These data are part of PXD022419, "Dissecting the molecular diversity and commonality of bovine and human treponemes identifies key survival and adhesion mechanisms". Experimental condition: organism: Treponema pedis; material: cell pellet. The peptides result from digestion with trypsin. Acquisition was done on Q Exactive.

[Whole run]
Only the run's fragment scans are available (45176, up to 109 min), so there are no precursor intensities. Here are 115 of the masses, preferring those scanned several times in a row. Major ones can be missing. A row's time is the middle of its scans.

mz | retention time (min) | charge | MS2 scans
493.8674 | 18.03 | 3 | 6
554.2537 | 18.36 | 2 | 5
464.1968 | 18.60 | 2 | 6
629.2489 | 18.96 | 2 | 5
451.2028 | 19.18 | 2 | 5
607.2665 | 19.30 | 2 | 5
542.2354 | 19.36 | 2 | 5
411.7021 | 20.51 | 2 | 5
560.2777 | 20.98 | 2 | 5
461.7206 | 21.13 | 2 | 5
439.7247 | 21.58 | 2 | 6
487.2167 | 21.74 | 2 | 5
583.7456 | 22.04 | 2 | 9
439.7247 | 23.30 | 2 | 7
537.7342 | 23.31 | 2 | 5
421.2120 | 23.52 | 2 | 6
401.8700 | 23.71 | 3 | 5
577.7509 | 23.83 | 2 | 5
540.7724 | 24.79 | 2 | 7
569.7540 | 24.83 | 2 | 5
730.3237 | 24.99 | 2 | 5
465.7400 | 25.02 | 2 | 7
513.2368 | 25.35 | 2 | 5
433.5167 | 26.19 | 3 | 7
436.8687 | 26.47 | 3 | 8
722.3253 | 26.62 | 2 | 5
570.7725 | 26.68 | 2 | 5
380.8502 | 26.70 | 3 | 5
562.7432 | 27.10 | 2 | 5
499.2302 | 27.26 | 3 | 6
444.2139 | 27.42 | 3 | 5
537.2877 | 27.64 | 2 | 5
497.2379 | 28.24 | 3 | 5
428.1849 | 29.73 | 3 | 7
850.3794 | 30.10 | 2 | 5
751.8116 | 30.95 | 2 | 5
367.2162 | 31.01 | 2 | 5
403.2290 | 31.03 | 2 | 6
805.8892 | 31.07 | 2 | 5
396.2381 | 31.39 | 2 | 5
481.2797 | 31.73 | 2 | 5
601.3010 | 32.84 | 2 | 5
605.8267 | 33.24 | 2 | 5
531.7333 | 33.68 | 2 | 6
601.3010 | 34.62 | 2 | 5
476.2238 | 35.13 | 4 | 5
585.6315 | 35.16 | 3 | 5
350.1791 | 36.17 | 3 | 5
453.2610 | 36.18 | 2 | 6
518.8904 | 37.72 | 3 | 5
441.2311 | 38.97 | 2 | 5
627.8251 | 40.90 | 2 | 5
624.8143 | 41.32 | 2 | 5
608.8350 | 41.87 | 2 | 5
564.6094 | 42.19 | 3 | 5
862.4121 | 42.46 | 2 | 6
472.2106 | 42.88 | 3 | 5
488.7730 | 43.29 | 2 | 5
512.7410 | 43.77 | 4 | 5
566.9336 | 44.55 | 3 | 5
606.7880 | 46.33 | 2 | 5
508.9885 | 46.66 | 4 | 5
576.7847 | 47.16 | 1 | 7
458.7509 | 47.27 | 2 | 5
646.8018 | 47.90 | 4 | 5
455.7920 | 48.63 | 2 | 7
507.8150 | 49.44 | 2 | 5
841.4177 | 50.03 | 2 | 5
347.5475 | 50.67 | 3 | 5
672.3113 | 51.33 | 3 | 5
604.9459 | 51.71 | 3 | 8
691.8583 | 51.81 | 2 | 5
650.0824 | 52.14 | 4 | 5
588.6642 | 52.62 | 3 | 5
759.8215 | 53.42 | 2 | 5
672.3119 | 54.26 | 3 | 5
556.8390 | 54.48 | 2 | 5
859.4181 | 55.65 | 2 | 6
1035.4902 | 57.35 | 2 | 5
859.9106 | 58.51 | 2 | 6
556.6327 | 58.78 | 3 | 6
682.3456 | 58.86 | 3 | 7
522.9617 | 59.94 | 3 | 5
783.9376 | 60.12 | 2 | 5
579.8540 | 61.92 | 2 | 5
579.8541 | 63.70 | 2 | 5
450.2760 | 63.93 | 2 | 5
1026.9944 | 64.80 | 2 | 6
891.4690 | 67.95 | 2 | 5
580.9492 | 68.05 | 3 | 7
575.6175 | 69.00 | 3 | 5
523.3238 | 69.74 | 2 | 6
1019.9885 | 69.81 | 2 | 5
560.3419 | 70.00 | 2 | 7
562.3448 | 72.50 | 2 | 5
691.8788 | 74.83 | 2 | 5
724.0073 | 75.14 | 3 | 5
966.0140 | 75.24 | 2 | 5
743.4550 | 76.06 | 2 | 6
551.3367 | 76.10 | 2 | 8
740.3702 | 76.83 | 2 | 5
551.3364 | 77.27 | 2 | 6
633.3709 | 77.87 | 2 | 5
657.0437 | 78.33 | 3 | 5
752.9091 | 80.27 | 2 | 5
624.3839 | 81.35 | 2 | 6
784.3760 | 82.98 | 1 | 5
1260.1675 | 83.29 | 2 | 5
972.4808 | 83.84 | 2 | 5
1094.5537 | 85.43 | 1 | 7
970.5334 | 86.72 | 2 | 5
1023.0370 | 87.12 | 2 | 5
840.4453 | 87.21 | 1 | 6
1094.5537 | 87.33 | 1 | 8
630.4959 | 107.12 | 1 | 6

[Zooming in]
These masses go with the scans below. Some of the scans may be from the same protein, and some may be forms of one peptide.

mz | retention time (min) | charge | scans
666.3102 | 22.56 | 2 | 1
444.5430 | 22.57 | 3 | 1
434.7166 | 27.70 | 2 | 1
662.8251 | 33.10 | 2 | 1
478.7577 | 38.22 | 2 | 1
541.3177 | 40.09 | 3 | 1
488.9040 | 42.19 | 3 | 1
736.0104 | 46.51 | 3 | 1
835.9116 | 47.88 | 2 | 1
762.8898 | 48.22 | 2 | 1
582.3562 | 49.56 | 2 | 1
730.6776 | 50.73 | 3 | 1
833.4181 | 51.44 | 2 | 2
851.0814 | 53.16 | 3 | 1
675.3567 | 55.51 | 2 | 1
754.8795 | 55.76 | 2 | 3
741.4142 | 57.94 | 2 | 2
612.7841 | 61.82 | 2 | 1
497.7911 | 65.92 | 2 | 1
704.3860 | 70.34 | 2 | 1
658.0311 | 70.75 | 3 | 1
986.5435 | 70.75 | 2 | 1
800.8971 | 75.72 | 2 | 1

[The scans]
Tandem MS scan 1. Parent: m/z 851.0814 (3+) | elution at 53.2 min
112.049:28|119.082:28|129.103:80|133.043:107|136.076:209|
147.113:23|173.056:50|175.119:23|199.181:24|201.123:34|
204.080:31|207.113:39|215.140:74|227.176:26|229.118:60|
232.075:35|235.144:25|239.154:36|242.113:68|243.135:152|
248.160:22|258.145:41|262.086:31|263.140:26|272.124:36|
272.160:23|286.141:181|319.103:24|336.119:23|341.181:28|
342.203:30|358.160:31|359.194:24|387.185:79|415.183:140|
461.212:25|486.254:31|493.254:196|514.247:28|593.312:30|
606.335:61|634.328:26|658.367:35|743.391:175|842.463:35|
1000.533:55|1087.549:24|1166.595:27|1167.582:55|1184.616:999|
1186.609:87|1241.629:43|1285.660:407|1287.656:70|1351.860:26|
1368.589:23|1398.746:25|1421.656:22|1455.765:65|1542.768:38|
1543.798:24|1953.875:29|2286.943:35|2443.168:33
Annotation:
1184.616 → y11
1285.660 → y12
136.076 → Imm-Y
493.254 → y4
286.141 → b3
743.391 → y6
243.135 → int. LE
415.183 → b4
133.043 → Imm-C(cam)
387.185 → a4
215.140 → int. IT
242.113 → int. PSG
1455.765 → y14
606.335 → y5
229.118 → int. DL
1000.533 → y9
1167.582 → y11-NH3
173.056 → b2
258.145 → a3
842.463 → y7
232.075 → int. C[+57.0215]A
201.123 → int. TV
204.080 → int. C[+57.0215]A-CO
358.160 → int. DLE
486.254 → a5
262.086 → int. TC[+57.0215]
342.203 → int. LEV
514.247 → b5
1166.595 → y11-H2O
263.140 → int. VY
634.328 → y12-H2O²⁺
1398.746 → y13
235.144 → int. VY-CO
1087.549 → y10
359.194 → int. SGIT
175.119 → y1
272.160 → int. GIT
Assignment: GDLEVYTC[+57.0215]ASGITPSGTVHIGNFR [confident, 99%]
From: Lysine--tRNA ligase (lysK, S6A0Z2, Treponema pedis)

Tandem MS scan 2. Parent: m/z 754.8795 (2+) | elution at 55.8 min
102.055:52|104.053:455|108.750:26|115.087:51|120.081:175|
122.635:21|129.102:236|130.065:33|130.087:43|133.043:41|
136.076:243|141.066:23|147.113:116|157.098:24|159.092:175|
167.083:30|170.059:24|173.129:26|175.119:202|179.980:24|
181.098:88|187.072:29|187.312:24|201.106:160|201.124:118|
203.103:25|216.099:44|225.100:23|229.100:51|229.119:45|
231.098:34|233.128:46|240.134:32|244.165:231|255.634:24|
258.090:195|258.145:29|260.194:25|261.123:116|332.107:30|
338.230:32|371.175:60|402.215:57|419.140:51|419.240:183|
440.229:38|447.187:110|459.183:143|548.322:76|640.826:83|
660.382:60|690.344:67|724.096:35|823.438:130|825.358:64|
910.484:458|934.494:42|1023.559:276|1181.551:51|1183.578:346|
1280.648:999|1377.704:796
Annotation:
1280.648 → y10
1377.704 → y11
910.484 → y7
104.053 → Imm-M
1183.578 → y9
1023.559 → y8
136.076 → Imm-Y
175.119 → y1
258.090 → int. PC[+57.0215]
419.240 → y3
120.081 → Imm-F
201.106 → a2
823.438 → y6
201.124 → int. IS
640.826 → y10²⁺
371.175 → int. PC[+57.0215]I
660.382 → y5
402.215 → y3-NH3
229.100 → b2
133.043 → Imm-C(cam)
173.129 → int. IS-CO
Assignment: MPPC[+57.0215]ISYQIPFR [probable, 90%]
From: Lysine--tRNA ligase (lysK, S6A0Z2, Treponema pedis)

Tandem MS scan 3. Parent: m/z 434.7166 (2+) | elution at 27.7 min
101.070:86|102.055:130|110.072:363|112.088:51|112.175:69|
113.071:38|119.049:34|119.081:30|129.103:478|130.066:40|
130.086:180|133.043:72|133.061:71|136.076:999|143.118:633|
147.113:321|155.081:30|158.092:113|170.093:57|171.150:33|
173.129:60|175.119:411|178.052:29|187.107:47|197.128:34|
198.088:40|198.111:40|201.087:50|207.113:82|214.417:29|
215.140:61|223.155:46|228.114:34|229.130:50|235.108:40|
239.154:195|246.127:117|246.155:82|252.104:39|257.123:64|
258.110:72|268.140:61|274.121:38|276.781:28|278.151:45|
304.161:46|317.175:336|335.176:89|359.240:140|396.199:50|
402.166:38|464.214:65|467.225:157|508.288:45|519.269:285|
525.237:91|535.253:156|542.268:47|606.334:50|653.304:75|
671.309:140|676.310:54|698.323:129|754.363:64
Annotation:
136.076 → Imm-Y
143.118 → a2
129.103 → y1-H2O
147.113 → y1
130.086 → y1-NH3
535.253 → y5
102.055 → Imm-E
698.323 → y6
335.176 → y3
258.110 → int. AEG
464.214 → y4
278.151 → y2
Assignment: GLYAEGMK [confident, 99%]
From: Lysine--tRNA ligase (lysK, S6A0Z2, Treponema pedis)

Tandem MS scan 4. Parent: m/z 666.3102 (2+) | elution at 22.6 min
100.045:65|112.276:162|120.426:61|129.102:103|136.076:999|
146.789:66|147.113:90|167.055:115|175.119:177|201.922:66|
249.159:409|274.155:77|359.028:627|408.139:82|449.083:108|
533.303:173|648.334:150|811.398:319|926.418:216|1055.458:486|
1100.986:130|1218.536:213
Annotation:
136.076 → Imm-Y
1055.458 → y8
249.159 → a2
811.398 → y6
926.418 → y7
1218.536 → y9
175.119 → y1
533.303 → y4
648.334 → y5
408.139 → int. YED
Assignment: IYEDYDKTER [confident, 99%]
From: Lysine--tRNA ligase (lysK, S6A0Z2, Treponema pedis)

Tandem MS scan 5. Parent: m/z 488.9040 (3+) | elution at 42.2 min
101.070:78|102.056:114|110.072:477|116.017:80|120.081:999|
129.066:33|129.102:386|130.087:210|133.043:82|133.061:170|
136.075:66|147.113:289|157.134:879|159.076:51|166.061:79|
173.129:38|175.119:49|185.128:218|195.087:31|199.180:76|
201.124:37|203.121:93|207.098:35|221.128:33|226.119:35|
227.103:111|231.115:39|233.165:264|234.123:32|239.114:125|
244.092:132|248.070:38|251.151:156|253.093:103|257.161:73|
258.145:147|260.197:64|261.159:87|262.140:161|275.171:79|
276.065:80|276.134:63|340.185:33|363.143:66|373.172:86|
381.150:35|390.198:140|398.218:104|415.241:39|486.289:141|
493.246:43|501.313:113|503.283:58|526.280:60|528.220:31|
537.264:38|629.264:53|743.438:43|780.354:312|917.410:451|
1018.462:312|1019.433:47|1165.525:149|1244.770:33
Annotation:
120.081 → Imm-F
110.072 → Imm-H
129.102 → y1-H2O
147.113 → y1
130.087 → y1-NH3
251.151 → b2
258.145 → y2-NH3
390.198 → y3
102.056 → Imm-E
398.218 → b3
373.172 → y3-NH3
133.043 → Imm-C(cam)
275.171 → y2
101.070 → Imm-Q
257.161 → y2-H2O
526.280 → b4
503.283 → y4
Assignment: IHFQC[+57.0215]EFLDQK [confident, 99%]
From: PilZ domain-containing protein (TPE_2242, S6A4S2, Treponema pedis)

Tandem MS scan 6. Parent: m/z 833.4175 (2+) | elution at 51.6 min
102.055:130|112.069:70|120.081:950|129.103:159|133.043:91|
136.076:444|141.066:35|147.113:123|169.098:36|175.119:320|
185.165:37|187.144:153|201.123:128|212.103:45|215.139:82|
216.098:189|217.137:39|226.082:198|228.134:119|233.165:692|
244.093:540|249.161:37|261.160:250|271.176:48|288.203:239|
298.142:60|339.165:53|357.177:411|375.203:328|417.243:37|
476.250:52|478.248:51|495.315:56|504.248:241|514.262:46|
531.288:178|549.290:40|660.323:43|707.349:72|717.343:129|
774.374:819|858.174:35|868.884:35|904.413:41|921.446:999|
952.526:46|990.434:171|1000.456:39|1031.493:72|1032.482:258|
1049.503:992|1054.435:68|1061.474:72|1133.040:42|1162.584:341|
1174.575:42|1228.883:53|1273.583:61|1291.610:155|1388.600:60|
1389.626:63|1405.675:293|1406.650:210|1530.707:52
Annotation:
921.446 → y8
1049.503 → y9
120.081 → Imm-F
774.374 → y7
233.165 → a2
244.093 → int. NE
357.177 → int. INE
1162.584 → y10
375.203 → b3
175.119 → y1
1405.675 → y12
1032.482 → y9-NH3
261.160 → b2
504.248 → b4
288.203 → y2
226.082 → int. NE-H2O
216.098 → int. NE-CO
531.288 → y4
1291.610 → y11
102.055 → Imm-E
717.343 → y6
228.134 → int. IN
1031.493 → y9-H2O
339.165 → int. INE-H2O
476.250 → a4
271.176 → y2-NH3
514.262 → y4-NH3
660.323 → y5
904.413 → y8-NH3
417.243 → y3
Assignment: FINELQFGGENEIR [confident, 99%]
From: Uncharacterized protein (TPE_2537, S6A960, Treponema pedis)

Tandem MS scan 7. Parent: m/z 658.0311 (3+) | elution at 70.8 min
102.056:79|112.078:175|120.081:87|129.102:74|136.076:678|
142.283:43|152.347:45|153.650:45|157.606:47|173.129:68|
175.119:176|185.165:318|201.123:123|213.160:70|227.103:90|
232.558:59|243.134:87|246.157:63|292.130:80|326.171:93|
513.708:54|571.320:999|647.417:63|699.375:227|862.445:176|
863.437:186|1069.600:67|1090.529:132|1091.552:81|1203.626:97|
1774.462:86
Annotation:
571.320 → y5
136.076 → Imm-Y
185.165 → a2
699.375 → y6
175.119 → y1
862.445 → y7
201.123 → int. IS
1203.626 → y10
326.171 → int. PEV
227.103 → int. PE
243.134 → int. LE
292.130 → int. YQ
102.056 → Imm-E
213.160 → b2
173.129 → int. IS-CO
246.157 → y2
Assignment: VISLEQVLEVYQPEVAR [probable, 90%]
From: Lysine--tRNA ligase (lysK, S6A0Z2, Treponema pedis)

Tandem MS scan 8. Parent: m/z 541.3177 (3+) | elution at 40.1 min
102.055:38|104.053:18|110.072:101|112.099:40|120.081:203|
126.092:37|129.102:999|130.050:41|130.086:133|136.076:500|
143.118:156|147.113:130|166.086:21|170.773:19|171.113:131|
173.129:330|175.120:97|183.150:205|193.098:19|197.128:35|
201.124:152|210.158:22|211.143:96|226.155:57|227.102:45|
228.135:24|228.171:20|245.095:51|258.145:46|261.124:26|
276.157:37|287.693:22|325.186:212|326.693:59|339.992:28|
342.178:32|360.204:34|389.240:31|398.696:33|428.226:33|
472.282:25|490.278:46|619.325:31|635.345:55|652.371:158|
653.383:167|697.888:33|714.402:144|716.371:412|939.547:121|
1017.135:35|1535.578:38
Annotation:
129.102 → y1-H2O
714.402 → y6
130.086 → y1-NH3
147.113 → y1
939.547 → y8
211.143 → b2-NH3
258.145 → y2-H2O
102.055 → Imm-E
276.157 → y2
697.888 → y12²⁺
389.240 → y3
210.158 → b2-H2O
228.171 → b2
104.053 → Imm-M
Assignment: KVPLNMPKPEVLEK [probable, 90%]
From: Lysine--tRNA ligase (lysK, S6A0Z2, Treponema pedis)

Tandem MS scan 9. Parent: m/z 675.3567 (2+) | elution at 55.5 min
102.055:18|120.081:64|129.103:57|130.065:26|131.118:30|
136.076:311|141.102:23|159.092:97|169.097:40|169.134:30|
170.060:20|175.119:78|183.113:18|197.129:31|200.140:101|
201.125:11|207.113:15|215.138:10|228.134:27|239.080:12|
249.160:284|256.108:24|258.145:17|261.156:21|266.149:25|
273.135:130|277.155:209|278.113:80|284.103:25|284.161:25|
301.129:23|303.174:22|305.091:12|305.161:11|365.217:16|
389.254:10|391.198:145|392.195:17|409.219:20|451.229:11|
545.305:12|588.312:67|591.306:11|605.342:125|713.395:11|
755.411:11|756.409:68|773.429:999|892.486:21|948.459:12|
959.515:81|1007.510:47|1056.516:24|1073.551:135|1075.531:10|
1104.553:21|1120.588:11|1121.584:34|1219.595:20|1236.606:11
Annotation:
773.429 → y7
136.076 → Imm-Y
249.160 → a2
277.155 → b2
391.198 → b3
1073.551 → y9
273.135 → int. NW-CO
605.342 → y5
159.092 → Imm-W
959.515 → y8
278.113 → int. YN
175.119 → y1
756.409 → y7-NH3
588.312 → y5-NH3
120.081 → Imm-F
169.097 → int. PA
197.129 → int. PV
169.134 → int. PV-CO
284.161 → int. PVS
266.149 → int. PAP
301.129 → int. NW
141.102 → int. PA-CO
303.174 → y5²⁺
409.219 → y3
1219.595 → y10-NH3
392.195 → y3-NH3
365.217 → int. PAPV
1236.606 → y10
305.161 → y2-NH3
Assignment: IYNWPAPVSFR [confident, 99%]
From: Lysine--tRNA ligase (lysK, S6A0Z2, Treponema pedis)
Further peaks fit a co-eluting peptide: IC[+57.0215]SGLEFLGVEIDSDKNK (3+), giving y2 261.156, y3 389.254, y5 591.306, y8 948.459, y10 1104.553

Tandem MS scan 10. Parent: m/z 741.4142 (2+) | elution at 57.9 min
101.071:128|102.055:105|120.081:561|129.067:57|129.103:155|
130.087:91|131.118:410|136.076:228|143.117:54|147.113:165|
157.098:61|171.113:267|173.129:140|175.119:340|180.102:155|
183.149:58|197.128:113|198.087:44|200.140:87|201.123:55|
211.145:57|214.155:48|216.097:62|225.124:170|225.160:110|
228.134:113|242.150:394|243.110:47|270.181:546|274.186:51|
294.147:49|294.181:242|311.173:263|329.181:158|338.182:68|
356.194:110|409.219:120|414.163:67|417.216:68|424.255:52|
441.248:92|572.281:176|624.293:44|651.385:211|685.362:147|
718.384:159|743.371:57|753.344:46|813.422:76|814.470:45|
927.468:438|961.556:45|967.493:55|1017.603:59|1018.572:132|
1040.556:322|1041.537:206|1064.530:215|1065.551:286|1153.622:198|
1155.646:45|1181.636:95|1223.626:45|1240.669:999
Annotation:
1240.669 → y10
927.468 → y7
242.150 → b2
175.119 → y1
1040.556 → y8
311.173 → b3-H2O
136.076 → Imm-Y
651.385 → b6-H2O
1153.622 → y9
572.281 → y4
225.124 → b2-NH3
329.181 → b3
685.362 → y5
173.129 → int. SI-CO
101.071 → Imm-Q
409.219 → y3
228.134 → int. LN
356.194 → int. LNQ
200.140 → int. LN-CO
813.422 → y6
338.182 → y2
216.097 → int. QS
201.123 → int. SI
424.255 → b4-H2O
214.155 → a2
243.110 → int. NQ
1223.626 → y10-NH3
198.087 → int. QS-H2O
Assignment: LQSILNQLYAYR [confident, 99%]
From: PilZ domain-containing protein (TPE_2242, S6A4S2, Treponema pedis)

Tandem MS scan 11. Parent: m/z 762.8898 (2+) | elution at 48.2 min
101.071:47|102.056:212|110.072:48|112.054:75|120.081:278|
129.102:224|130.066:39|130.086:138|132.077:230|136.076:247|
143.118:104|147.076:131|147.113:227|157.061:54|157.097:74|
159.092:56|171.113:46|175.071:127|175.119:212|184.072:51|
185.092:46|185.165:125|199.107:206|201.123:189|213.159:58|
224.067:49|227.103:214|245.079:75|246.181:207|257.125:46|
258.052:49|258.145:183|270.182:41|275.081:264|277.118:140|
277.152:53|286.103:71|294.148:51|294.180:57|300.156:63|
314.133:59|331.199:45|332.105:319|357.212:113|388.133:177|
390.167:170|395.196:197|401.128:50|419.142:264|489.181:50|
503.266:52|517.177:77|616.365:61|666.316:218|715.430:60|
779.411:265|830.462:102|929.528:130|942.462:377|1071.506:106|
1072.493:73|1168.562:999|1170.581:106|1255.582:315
Annotation:
1168.562 → y9
942.462 → y7
1255.582 → y10
779.411 → y6
136.076 → Imm-Y
129.102 → a2
666.316 → y5
175.119 → y1
102.056 → Imm-E
258.145 → int. GIS
390.167 → int. PEY
357.212 → b4
1071.506 → y8
157.097 → b2
314.133 → int. SPE
503.266 → y4
101.071 → Imm-Q
270.182 → b3
Assignment: VGISPEYLYQAER [confident, 99%]
From: Lysine--tRNA ligase (lysK, S6A0Z2, Treponema pedis)

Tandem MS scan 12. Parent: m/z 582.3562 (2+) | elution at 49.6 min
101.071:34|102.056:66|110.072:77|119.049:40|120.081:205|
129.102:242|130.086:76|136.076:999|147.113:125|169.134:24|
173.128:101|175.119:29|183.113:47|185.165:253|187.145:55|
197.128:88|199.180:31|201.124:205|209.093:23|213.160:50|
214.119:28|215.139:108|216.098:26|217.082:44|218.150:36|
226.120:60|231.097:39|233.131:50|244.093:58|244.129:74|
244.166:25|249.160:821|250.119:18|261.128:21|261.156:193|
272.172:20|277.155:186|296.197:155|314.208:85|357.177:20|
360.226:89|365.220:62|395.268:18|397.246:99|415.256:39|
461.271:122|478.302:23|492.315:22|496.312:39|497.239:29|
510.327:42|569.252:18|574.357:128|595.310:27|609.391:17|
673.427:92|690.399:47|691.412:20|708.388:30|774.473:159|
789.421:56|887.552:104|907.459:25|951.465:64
Annotation:
136.076 → Imm-Y
249.160 → a2
185.165 → int. VL-CO
129.102 → y1-H2O
201.124 → int. TV
261.156 → y2
277.155 → b2
774.473 → y7
296.197 → int. ITV-H2O
574.357 → y5
147.113 → y1
461.271 → y4
215.139 → int. IT
887.552 → y8
173.128 → int. TV-CO
673.427 → y6
360.226 → y3
197.128 → int. IT-H2O
314.208 → int. ITV
130.086 → y1-NH3
244.129 → y2-NH3
187.145 → int. IT-CO
213.160 → int. VL
183.113 → int. TV-H2O
415.256 → int. TVLT
214.119 → int. VN
492.315 → y9-NH3²⁺
Assignment: YIITVLTVNK [confident, 99%]
From: Uncharacterized protein (TPE_2537, S6A960, Treponema pedis)

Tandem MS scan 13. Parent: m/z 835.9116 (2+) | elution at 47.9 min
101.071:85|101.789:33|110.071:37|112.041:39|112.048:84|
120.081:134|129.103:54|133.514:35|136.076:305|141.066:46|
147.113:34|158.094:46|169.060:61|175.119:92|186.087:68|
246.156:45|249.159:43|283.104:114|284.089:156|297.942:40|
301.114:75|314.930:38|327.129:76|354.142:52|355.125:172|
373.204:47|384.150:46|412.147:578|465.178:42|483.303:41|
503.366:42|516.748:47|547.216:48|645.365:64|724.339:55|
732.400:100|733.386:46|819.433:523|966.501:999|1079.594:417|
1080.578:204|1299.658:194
Annotation:
966.501 → y9
412.147 → b5-NH3
819.433 → y8
136.076 → Imm-Y
1299.658 → y12
355.125 → b4-NH3
284.089 → b3-NH3
120.081 → Imm-F
283.104 → b3-H2O
732.400 → y7
175.119 → y1
101.071 → a1
301.114 → b3
186.087 → b2
645.365 → y6
169.060 → b2-NH3
354.142 → b4-H2O
158.094 → a2
246.156 → y2
Assignment: QGDAGYIFSSTAINAR [confident, 99%]
From: PilZ domain-containing protein (TPE_2242, S6A4S2, Treponema pedis)

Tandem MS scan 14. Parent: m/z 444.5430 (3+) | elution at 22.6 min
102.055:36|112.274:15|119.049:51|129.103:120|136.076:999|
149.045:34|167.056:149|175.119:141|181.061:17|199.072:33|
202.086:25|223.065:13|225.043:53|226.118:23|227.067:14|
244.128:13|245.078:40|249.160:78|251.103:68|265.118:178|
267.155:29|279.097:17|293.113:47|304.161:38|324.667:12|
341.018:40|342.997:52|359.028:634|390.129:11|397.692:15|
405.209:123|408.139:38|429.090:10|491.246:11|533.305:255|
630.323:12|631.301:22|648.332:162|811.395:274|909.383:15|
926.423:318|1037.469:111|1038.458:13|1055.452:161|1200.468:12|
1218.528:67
Same neutral mass as scan 4, in a different charge state and at about the same time. Recurring here: that scan's y1, y4, y5, y6, y7 and y9.
Annotation:
136.076 → Imm-Y
926.423 → y7
811.395 → y6
533.305 → y4
265.118 → int. YE-CO
648.332 → y5
175.119 → y1
405.209 → y3
249.160 → a2
251.103 → int. DY-CO
1218.528 → y9
293.113 → int. YE
245.078 → int. ED
408.139 → int. YED
304.161 → y2
102.055 → Imm-E
267.155 → y4²⁺
631.301 → y5-NH3
279.097 → int. DY
397.692 → y6-NH3²⁺
227.067 → int. ED-H2O
244.128 → int. DK
324.667 → y5²⁺
630.323 → y5-H2O
390.129 → int. YED-H2O
Assignment: IYEDYDKTER [confident, 99%]
From: Lysine--tRNA ligase (lysK, S6A0Z2, Treponema pedis)

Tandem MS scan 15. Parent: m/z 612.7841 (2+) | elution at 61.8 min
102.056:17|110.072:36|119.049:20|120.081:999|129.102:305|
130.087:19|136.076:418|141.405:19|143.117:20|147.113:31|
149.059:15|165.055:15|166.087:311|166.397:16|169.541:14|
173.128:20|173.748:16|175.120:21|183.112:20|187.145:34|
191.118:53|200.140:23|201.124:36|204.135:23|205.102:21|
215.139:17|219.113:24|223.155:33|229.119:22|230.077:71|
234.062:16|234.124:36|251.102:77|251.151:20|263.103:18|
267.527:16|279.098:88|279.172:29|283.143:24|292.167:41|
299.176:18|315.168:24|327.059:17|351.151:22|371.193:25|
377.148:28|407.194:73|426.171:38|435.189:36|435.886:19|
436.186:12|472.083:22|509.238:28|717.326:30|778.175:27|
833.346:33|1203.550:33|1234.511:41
Annotation:
120.081 → Imm-F
136.076 → Imm-Y
166.087 → y1
279.098 → int. DY
251.102 → int. DY-CO
407.194 → b3
230.077 → int. DN
292.167 → b2
717.326 → b5
279.172 → y2
377.148 → int. FDN
263.103 → int. FD
Assignment: YKDYFDNLF [possible, 60%]
From: Uncharacterized protein (TPE_2537, S6A960, Treponema pedis), if the peptide is right

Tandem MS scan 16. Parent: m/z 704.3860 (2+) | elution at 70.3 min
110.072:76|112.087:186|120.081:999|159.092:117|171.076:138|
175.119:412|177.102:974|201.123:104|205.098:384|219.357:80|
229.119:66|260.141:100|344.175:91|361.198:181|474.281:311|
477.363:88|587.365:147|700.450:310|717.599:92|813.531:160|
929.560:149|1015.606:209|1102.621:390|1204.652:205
Annotation:
120.081 → Imm-F
177.102 → a2
175.119 → y1
1102.621 → y9
205.098 → b2
474.281 → y3
700.450 → y5
112.087 → Imm-R-NH3
361.198 → y2
813.531 → y6
587.365 → y4
159.092 → Imm-W
201.123 → int. DL-CO
344.175 → y2-NH3
229.119 → int. DL
Assignment: GFTSSDLLLLWR [confident, 99%]
From: PilZ domain-containing protein (TPE_2242, S6A4S2, Treponema pedis)

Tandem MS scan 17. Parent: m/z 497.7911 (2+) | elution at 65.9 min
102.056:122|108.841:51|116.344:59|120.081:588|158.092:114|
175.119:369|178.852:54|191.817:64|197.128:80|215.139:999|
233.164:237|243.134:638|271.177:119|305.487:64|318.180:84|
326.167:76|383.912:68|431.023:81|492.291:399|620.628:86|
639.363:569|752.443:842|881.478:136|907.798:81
Annotation:
215.139 → a2
752.443 → y6
243.134 → b2
120.081 → Imm-F
639.363 → y5
492.291 → y4
175.119 → y1
881.478 → y7
102.056 → Imm-E
271.177 → y2-NH3
158.092 → y1-NH3
318.180 → int. LFG
Assignment: LELFGFLR [confident, 99%]
From: PilZ domain-containing protein (TPE_2242, S6A4S2, Treponema pedis)

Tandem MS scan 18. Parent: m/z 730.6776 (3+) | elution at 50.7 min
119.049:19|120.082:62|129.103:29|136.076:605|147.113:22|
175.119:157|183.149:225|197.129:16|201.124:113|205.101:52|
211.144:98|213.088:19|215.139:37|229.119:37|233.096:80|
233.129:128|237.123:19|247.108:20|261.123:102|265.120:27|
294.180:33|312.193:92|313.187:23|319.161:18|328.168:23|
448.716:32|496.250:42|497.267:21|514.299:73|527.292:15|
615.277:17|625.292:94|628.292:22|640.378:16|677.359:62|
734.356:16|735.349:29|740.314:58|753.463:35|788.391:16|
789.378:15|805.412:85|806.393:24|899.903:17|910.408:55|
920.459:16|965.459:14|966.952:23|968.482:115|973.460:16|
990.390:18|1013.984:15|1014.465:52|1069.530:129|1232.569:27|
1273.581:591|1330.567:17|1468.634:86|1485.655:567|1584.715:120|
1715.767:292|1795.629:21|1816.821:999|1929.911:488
Annotation:
1816.821 → y15
136.076 → Imm-Y
1273.581 → y10
1485.655 → y12
1929.911 → y16
1715.767 → y14
183.149 → int. PI-CO
175.119 → y1
233.129 → a2
1584.715 → y13
261.123 → b2
211.144 → int. PI
625.292 → y5
312.193 → int. PIT
1468.634 → y12-NH3
233.096 → int. TM
120.082 → Imm-F
740.314 → y6
205.101 → int. TM-CO
496.250 → y4
215.139 → int. IT
294.180 → int. PIT-H2O
448.716 → y7²⁺
328.168 → int. MVP
628.292 → y10-H2O²⁺
213.088 → int. PD
899.903 → y15-H2O²⁺
197.129 → int. VP
1013.984 → y17²⁺
965.459 → y16²⁺
Assignment: YPITMVPDTFERDESYAR [confident, 99%]
From: Lysine--tRNA ligase (lysK, S6A0Z2, Treponema pedis)
Further peaks fit a co-eluting peptide: DLYTYQYPIER (2+), giving b2 229.119, y4 514.299, y5 677.359, y7 968.482, y8 1069.530

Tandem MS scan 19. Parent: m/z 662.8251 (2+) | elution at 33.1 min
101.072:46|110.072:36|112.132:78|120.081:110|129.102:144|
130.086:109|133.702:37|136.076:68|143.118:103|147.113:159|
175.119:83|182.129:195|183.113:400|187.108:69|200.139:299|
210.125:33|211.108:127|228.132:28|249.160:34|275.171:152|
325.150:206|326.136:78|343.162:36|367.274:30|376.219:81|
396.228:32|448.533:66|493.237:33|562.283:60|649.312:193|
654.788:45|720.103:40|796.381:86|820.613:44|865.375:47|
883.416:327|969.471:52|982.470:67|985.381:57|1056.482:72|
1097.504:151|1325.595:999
Annotation:
883.416 → y9
200.139 → a2
325.150 → b3-H2O
649.312 → y7
147.113 → y1
275.171 → y3
1097.504 → y11
129.102 → y1-H2O
211.108 → b2-NH3
120.081 → Imm-F
130.086 → y1-NH3
796.381 → y8
376.219 → y4
326.136 → b3-NH3
187.108 → int. VS
982.470 → y10
562.283 → y6
101.072 → a1
343.162 → b3
210.125 → b2-H2O
228.132 → b2
Assignment: QVDVSFSGETGAK [confident, 99%]
From: PilZ domain-containing protein (TPE_2242, S6A4S2, Treponema pedis)

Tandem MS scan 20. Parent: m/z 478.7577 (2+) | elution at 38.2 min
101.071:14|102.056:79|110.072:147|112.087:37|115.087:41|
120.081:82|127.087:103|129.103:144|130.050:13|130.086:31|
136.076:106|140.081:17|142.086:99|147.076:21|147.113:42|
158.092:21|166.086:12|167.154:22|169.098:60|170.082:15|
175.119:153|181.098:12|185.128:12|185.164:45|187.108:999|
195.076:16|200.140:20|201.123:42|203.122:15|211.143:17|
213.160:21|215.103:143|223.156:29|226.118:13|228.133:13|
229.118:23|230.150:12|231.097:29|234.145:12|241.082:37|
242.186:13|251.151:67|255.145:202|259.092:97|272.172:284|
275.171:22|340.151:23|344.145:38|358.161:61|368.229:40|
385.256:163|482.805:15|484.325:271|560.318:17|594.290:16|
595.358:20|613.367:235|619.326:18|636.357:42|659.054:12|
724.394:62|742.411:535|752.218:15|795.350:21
Annotation:
187.108 → a2
742.411 → y6
272.172 → y2
484.325 → y4
613.367 → y5
255.145 → y2-NH3
385.256 → y3
175.119 → y1
215.103 → b2
259.092 → int. EE
102.056 → Imm-E
724.394 → y6-H2O
358.161 → int. VEE
185.164 → int. VL-CO
201.123 → int. VE-CO
368.229 → y3-NH3
344.145 → b3
241.082 → int. EE-H2O
112.087 → Imm-R-NH3
231.097 → int. EE-CO
229.118 → int. VE
340.151 → int. VEE-H2O
158.092 → y1-NH3
213.160 → int. VL
595.358 → y5-H2O
211.143 → int. LP
Assignment: DVEEVLPR [confident, 99%]
From: Lysine--tRNA ligase (lysK, S6A0Z2, Treponema pedis)

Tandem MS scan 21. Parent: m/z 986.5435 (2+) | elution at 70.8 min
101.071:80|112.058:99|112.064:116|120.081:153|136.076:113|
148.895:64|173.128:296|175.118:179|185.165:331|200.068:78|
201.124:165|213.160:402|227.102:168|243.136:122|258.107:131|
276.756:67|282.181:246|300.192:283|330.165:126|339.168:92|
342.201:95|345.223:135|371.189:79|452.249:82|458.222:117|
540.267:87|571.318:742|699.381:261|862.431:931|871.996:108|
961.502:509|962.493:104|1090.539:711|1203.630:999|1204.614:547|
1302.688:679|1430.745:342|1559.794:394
The same neutral mass as scan 7, in a different charge state and at about the same time. Shared peaks include scan 7's b2, y1, y5, y6, y7 and y10.
Annotation:
1203.630 → y10
862.431 → y7
571.318 → y5
1090.539 → y9
1302.688 → y11
961.502 → y8
213.160 → b2
1559.794 → y13
1430.745 → y12
185.165 → a2
173.128 → int. IS-CO
300.192 → b3
699.381 → y6
282.181 → b3-H2O
175.118 → y1
227.102 → int. PE
201.124 → int. IS
345.223 → y3
258.107 → int. EQ
330.165 → int. SLE
458.222 → int. SLEQ
136.076 → Imm-Y
342.201 → int. VLE
101.071 → Imm-Q
371.189 → int. LEQ
Assignment: VISLEQVLEVYQPEVAR [confident, 99%]
From: Lysine--tRNA ligase (lysK, S6A0Z2, Treponema pedis)

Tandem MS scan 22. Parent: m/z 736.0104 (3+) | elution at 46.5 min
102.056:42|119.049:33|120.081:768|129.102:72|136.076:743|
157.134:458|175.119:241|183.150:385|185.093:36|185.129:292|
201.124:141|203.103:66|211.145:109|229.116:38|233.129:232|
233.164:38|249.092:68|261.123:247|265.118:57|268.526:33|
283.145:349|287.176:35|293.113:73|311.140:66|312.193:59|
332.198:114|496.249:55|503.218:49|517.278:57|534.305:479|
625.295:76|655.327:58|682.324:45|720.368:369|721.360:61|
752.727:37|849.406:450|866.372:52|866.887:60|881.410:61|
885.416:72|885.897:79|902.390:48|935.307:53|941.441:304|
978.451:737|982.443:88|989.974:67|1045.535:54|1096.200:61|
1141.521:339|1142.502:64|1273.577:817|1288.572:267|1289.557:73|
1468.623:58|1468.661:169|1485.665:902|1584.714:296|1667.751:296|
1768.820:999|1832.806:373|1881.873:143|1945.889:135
Relative to scan 18, this peptide measures about 16.00 Da heavier. The peaks in common include scan 18's b2, y1, y4, y5, y10, y12 and y13. Shifted by that mass: scan 18's y15 to 1832.806, y16 to 1945.889.
Annotation:
1768.820 → y15-CH4SO
1485.665 → y12
1273.577 → y10
120.081 → Imm-F
136.076 → Imm-Y
1832.806 → y15
1584.714 → y13
1667.751 → y14-CH4SO
261.123 → b2
175.119 → y1
233.129 → a2
1945.889 → y16
625.295 → y5
721.360 → b6
312.193 → int. PIT
1468.623 → y12-NH3
496.249 → y4
866.372 → y14²⁺
102.056 → Imm-E
Assignment: YPITM[+15.9949]VPDTFERDESYAR [confident, 99%]
From: Lysine--tRNA ligase (lysK, S6A0Z2, Treponema pedis)

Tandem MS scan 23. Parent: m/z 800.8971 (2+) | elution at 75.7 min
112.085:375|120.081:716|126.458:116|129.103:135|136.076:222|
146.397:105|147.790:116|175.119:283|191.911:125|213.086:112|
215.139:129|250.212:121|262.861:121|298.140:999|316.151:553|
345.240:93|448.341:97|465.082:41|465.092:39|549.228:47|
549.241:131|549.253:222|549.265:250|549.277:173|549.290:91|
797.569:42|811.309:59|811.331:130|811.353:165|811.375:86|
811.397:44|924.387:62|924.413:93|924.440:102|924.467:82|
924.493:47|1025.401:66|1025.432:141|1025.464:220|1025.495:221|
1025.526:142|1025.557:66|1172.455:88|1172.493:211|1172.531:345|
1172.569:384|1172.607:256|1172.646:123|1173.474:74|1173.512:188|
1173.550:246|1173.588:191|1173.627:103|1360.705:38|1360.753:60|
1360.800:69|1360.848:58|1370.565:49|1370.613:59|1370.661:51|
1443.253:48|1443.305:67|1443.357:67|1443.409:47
Annotation:
298.140 → b3-H2O
120.081 → Imm-F
316.151 → b3
1172.569 → y10
175.119 → y1
549.265 → y5
1025.495 → y9
811.353 → y7
924.440 → y8
Assignment: DSLIFTLFDASSER [confident, 99%]
From: PilZ domain-containing protein (TPE_2242, S6A4S2, Treponema pedis)

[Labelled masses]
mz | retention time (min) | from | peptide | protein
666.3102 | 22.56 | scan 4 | IYEDYDKTER | lysK
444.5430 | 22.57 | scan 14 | IYEDYDKTER | lysK
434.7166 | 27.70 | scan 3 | GLYAEGMK | lysK
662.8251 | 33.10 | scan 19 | QVDVSFSGETGAK | PilZ domain-containing protein (S6A4S2)
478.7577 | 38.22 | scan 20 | DVEEVLPR | lysK
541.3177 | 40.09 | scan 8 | KVPLNMPKPEVLEK | lysK
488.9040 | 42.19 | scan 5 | IHFQC[+57.0215]EFLDQK | PilZ domain-containing protein (S6A4S2)
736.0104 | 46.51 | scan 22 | YPITM[+15.9949]VPDTFERDESYAR | lysK
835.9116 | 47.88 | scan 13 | QGDAGYIFSSTAINAR | PilZ domain-containing protein (S6A4S2)
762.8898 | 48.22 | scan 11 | VGISPEYLYQAER | lysK
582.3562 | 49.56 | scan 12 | YIITVLTVNK | Uncharacterized protein (S6A960)
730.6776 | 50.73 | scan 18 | YPITMVPDTFERDESYAR | lysK
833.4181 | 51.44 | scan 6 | FINELQFGGENEIR | Uncharacterized protein (S6A960)
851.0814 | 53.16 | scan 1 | GDLEVYTC[+57.0215]ASGITPSGTVHIGNFR | lysK
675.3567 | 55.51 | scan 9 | IYNWPAPVSFR | lysK
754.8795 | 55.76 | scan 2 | MPPC[+57.0215]ISYQIPFR | lysK
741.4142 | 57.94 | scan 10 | LQSILNQLYAYR | PilZ domain-containing protein (S6A4S2)
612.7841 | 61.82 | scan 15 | YKDYFDNLF (uncertain) | Uncharacterized protein (S6A960), if the peptide is right
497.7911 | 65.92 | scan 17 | LELFGFLR | PilZ domain-containing protein (S6A4S2)
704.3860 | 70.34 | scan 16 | GFTSSDLLLLWR | PilZ domain-containing protein (S6A4S2)
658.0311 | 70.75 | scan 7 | VISLEQVLEVYQPEVAR | lysK
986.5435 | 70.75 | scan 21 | VISLEQVLEVYQPEVAR | lysK
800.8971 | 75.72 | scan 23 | DSLIFTLFDASSER | PilZ domain-containing protein (S6A4S2)

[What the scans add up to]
- Scans 1, 2, 3, 4, 7, 8, 9, 11, 14, 18, 20, 21 and 22: 10 peptides of Lysine--tRNA ligase (lysK, S6A0Z2, Treponema pedis). These scans cover residues 23-46, 79-92, 96-113, 118-138, 142-149, 265-275, 295-311, 334-343 and 372-383 of its 528 residues.
- Scans 5, 10, 13, 16, 17, 19 and 23: 7 peptides of PilZ domain-containing protein (TPE_2242, S6A4S2, Treponema pedis). These scans cover residues 24-31, 40-51, 81-105, 151-164, 182-197 and 308-318 of its 371 residues.
- Scans 6 and 12: 2 peptides of Uncharacterized protein (TPE_2537, S6A960, Treponema pedis). These scans cover residues 161-174 and 340-349 of its 363 residues. Scan 15 may belong here too.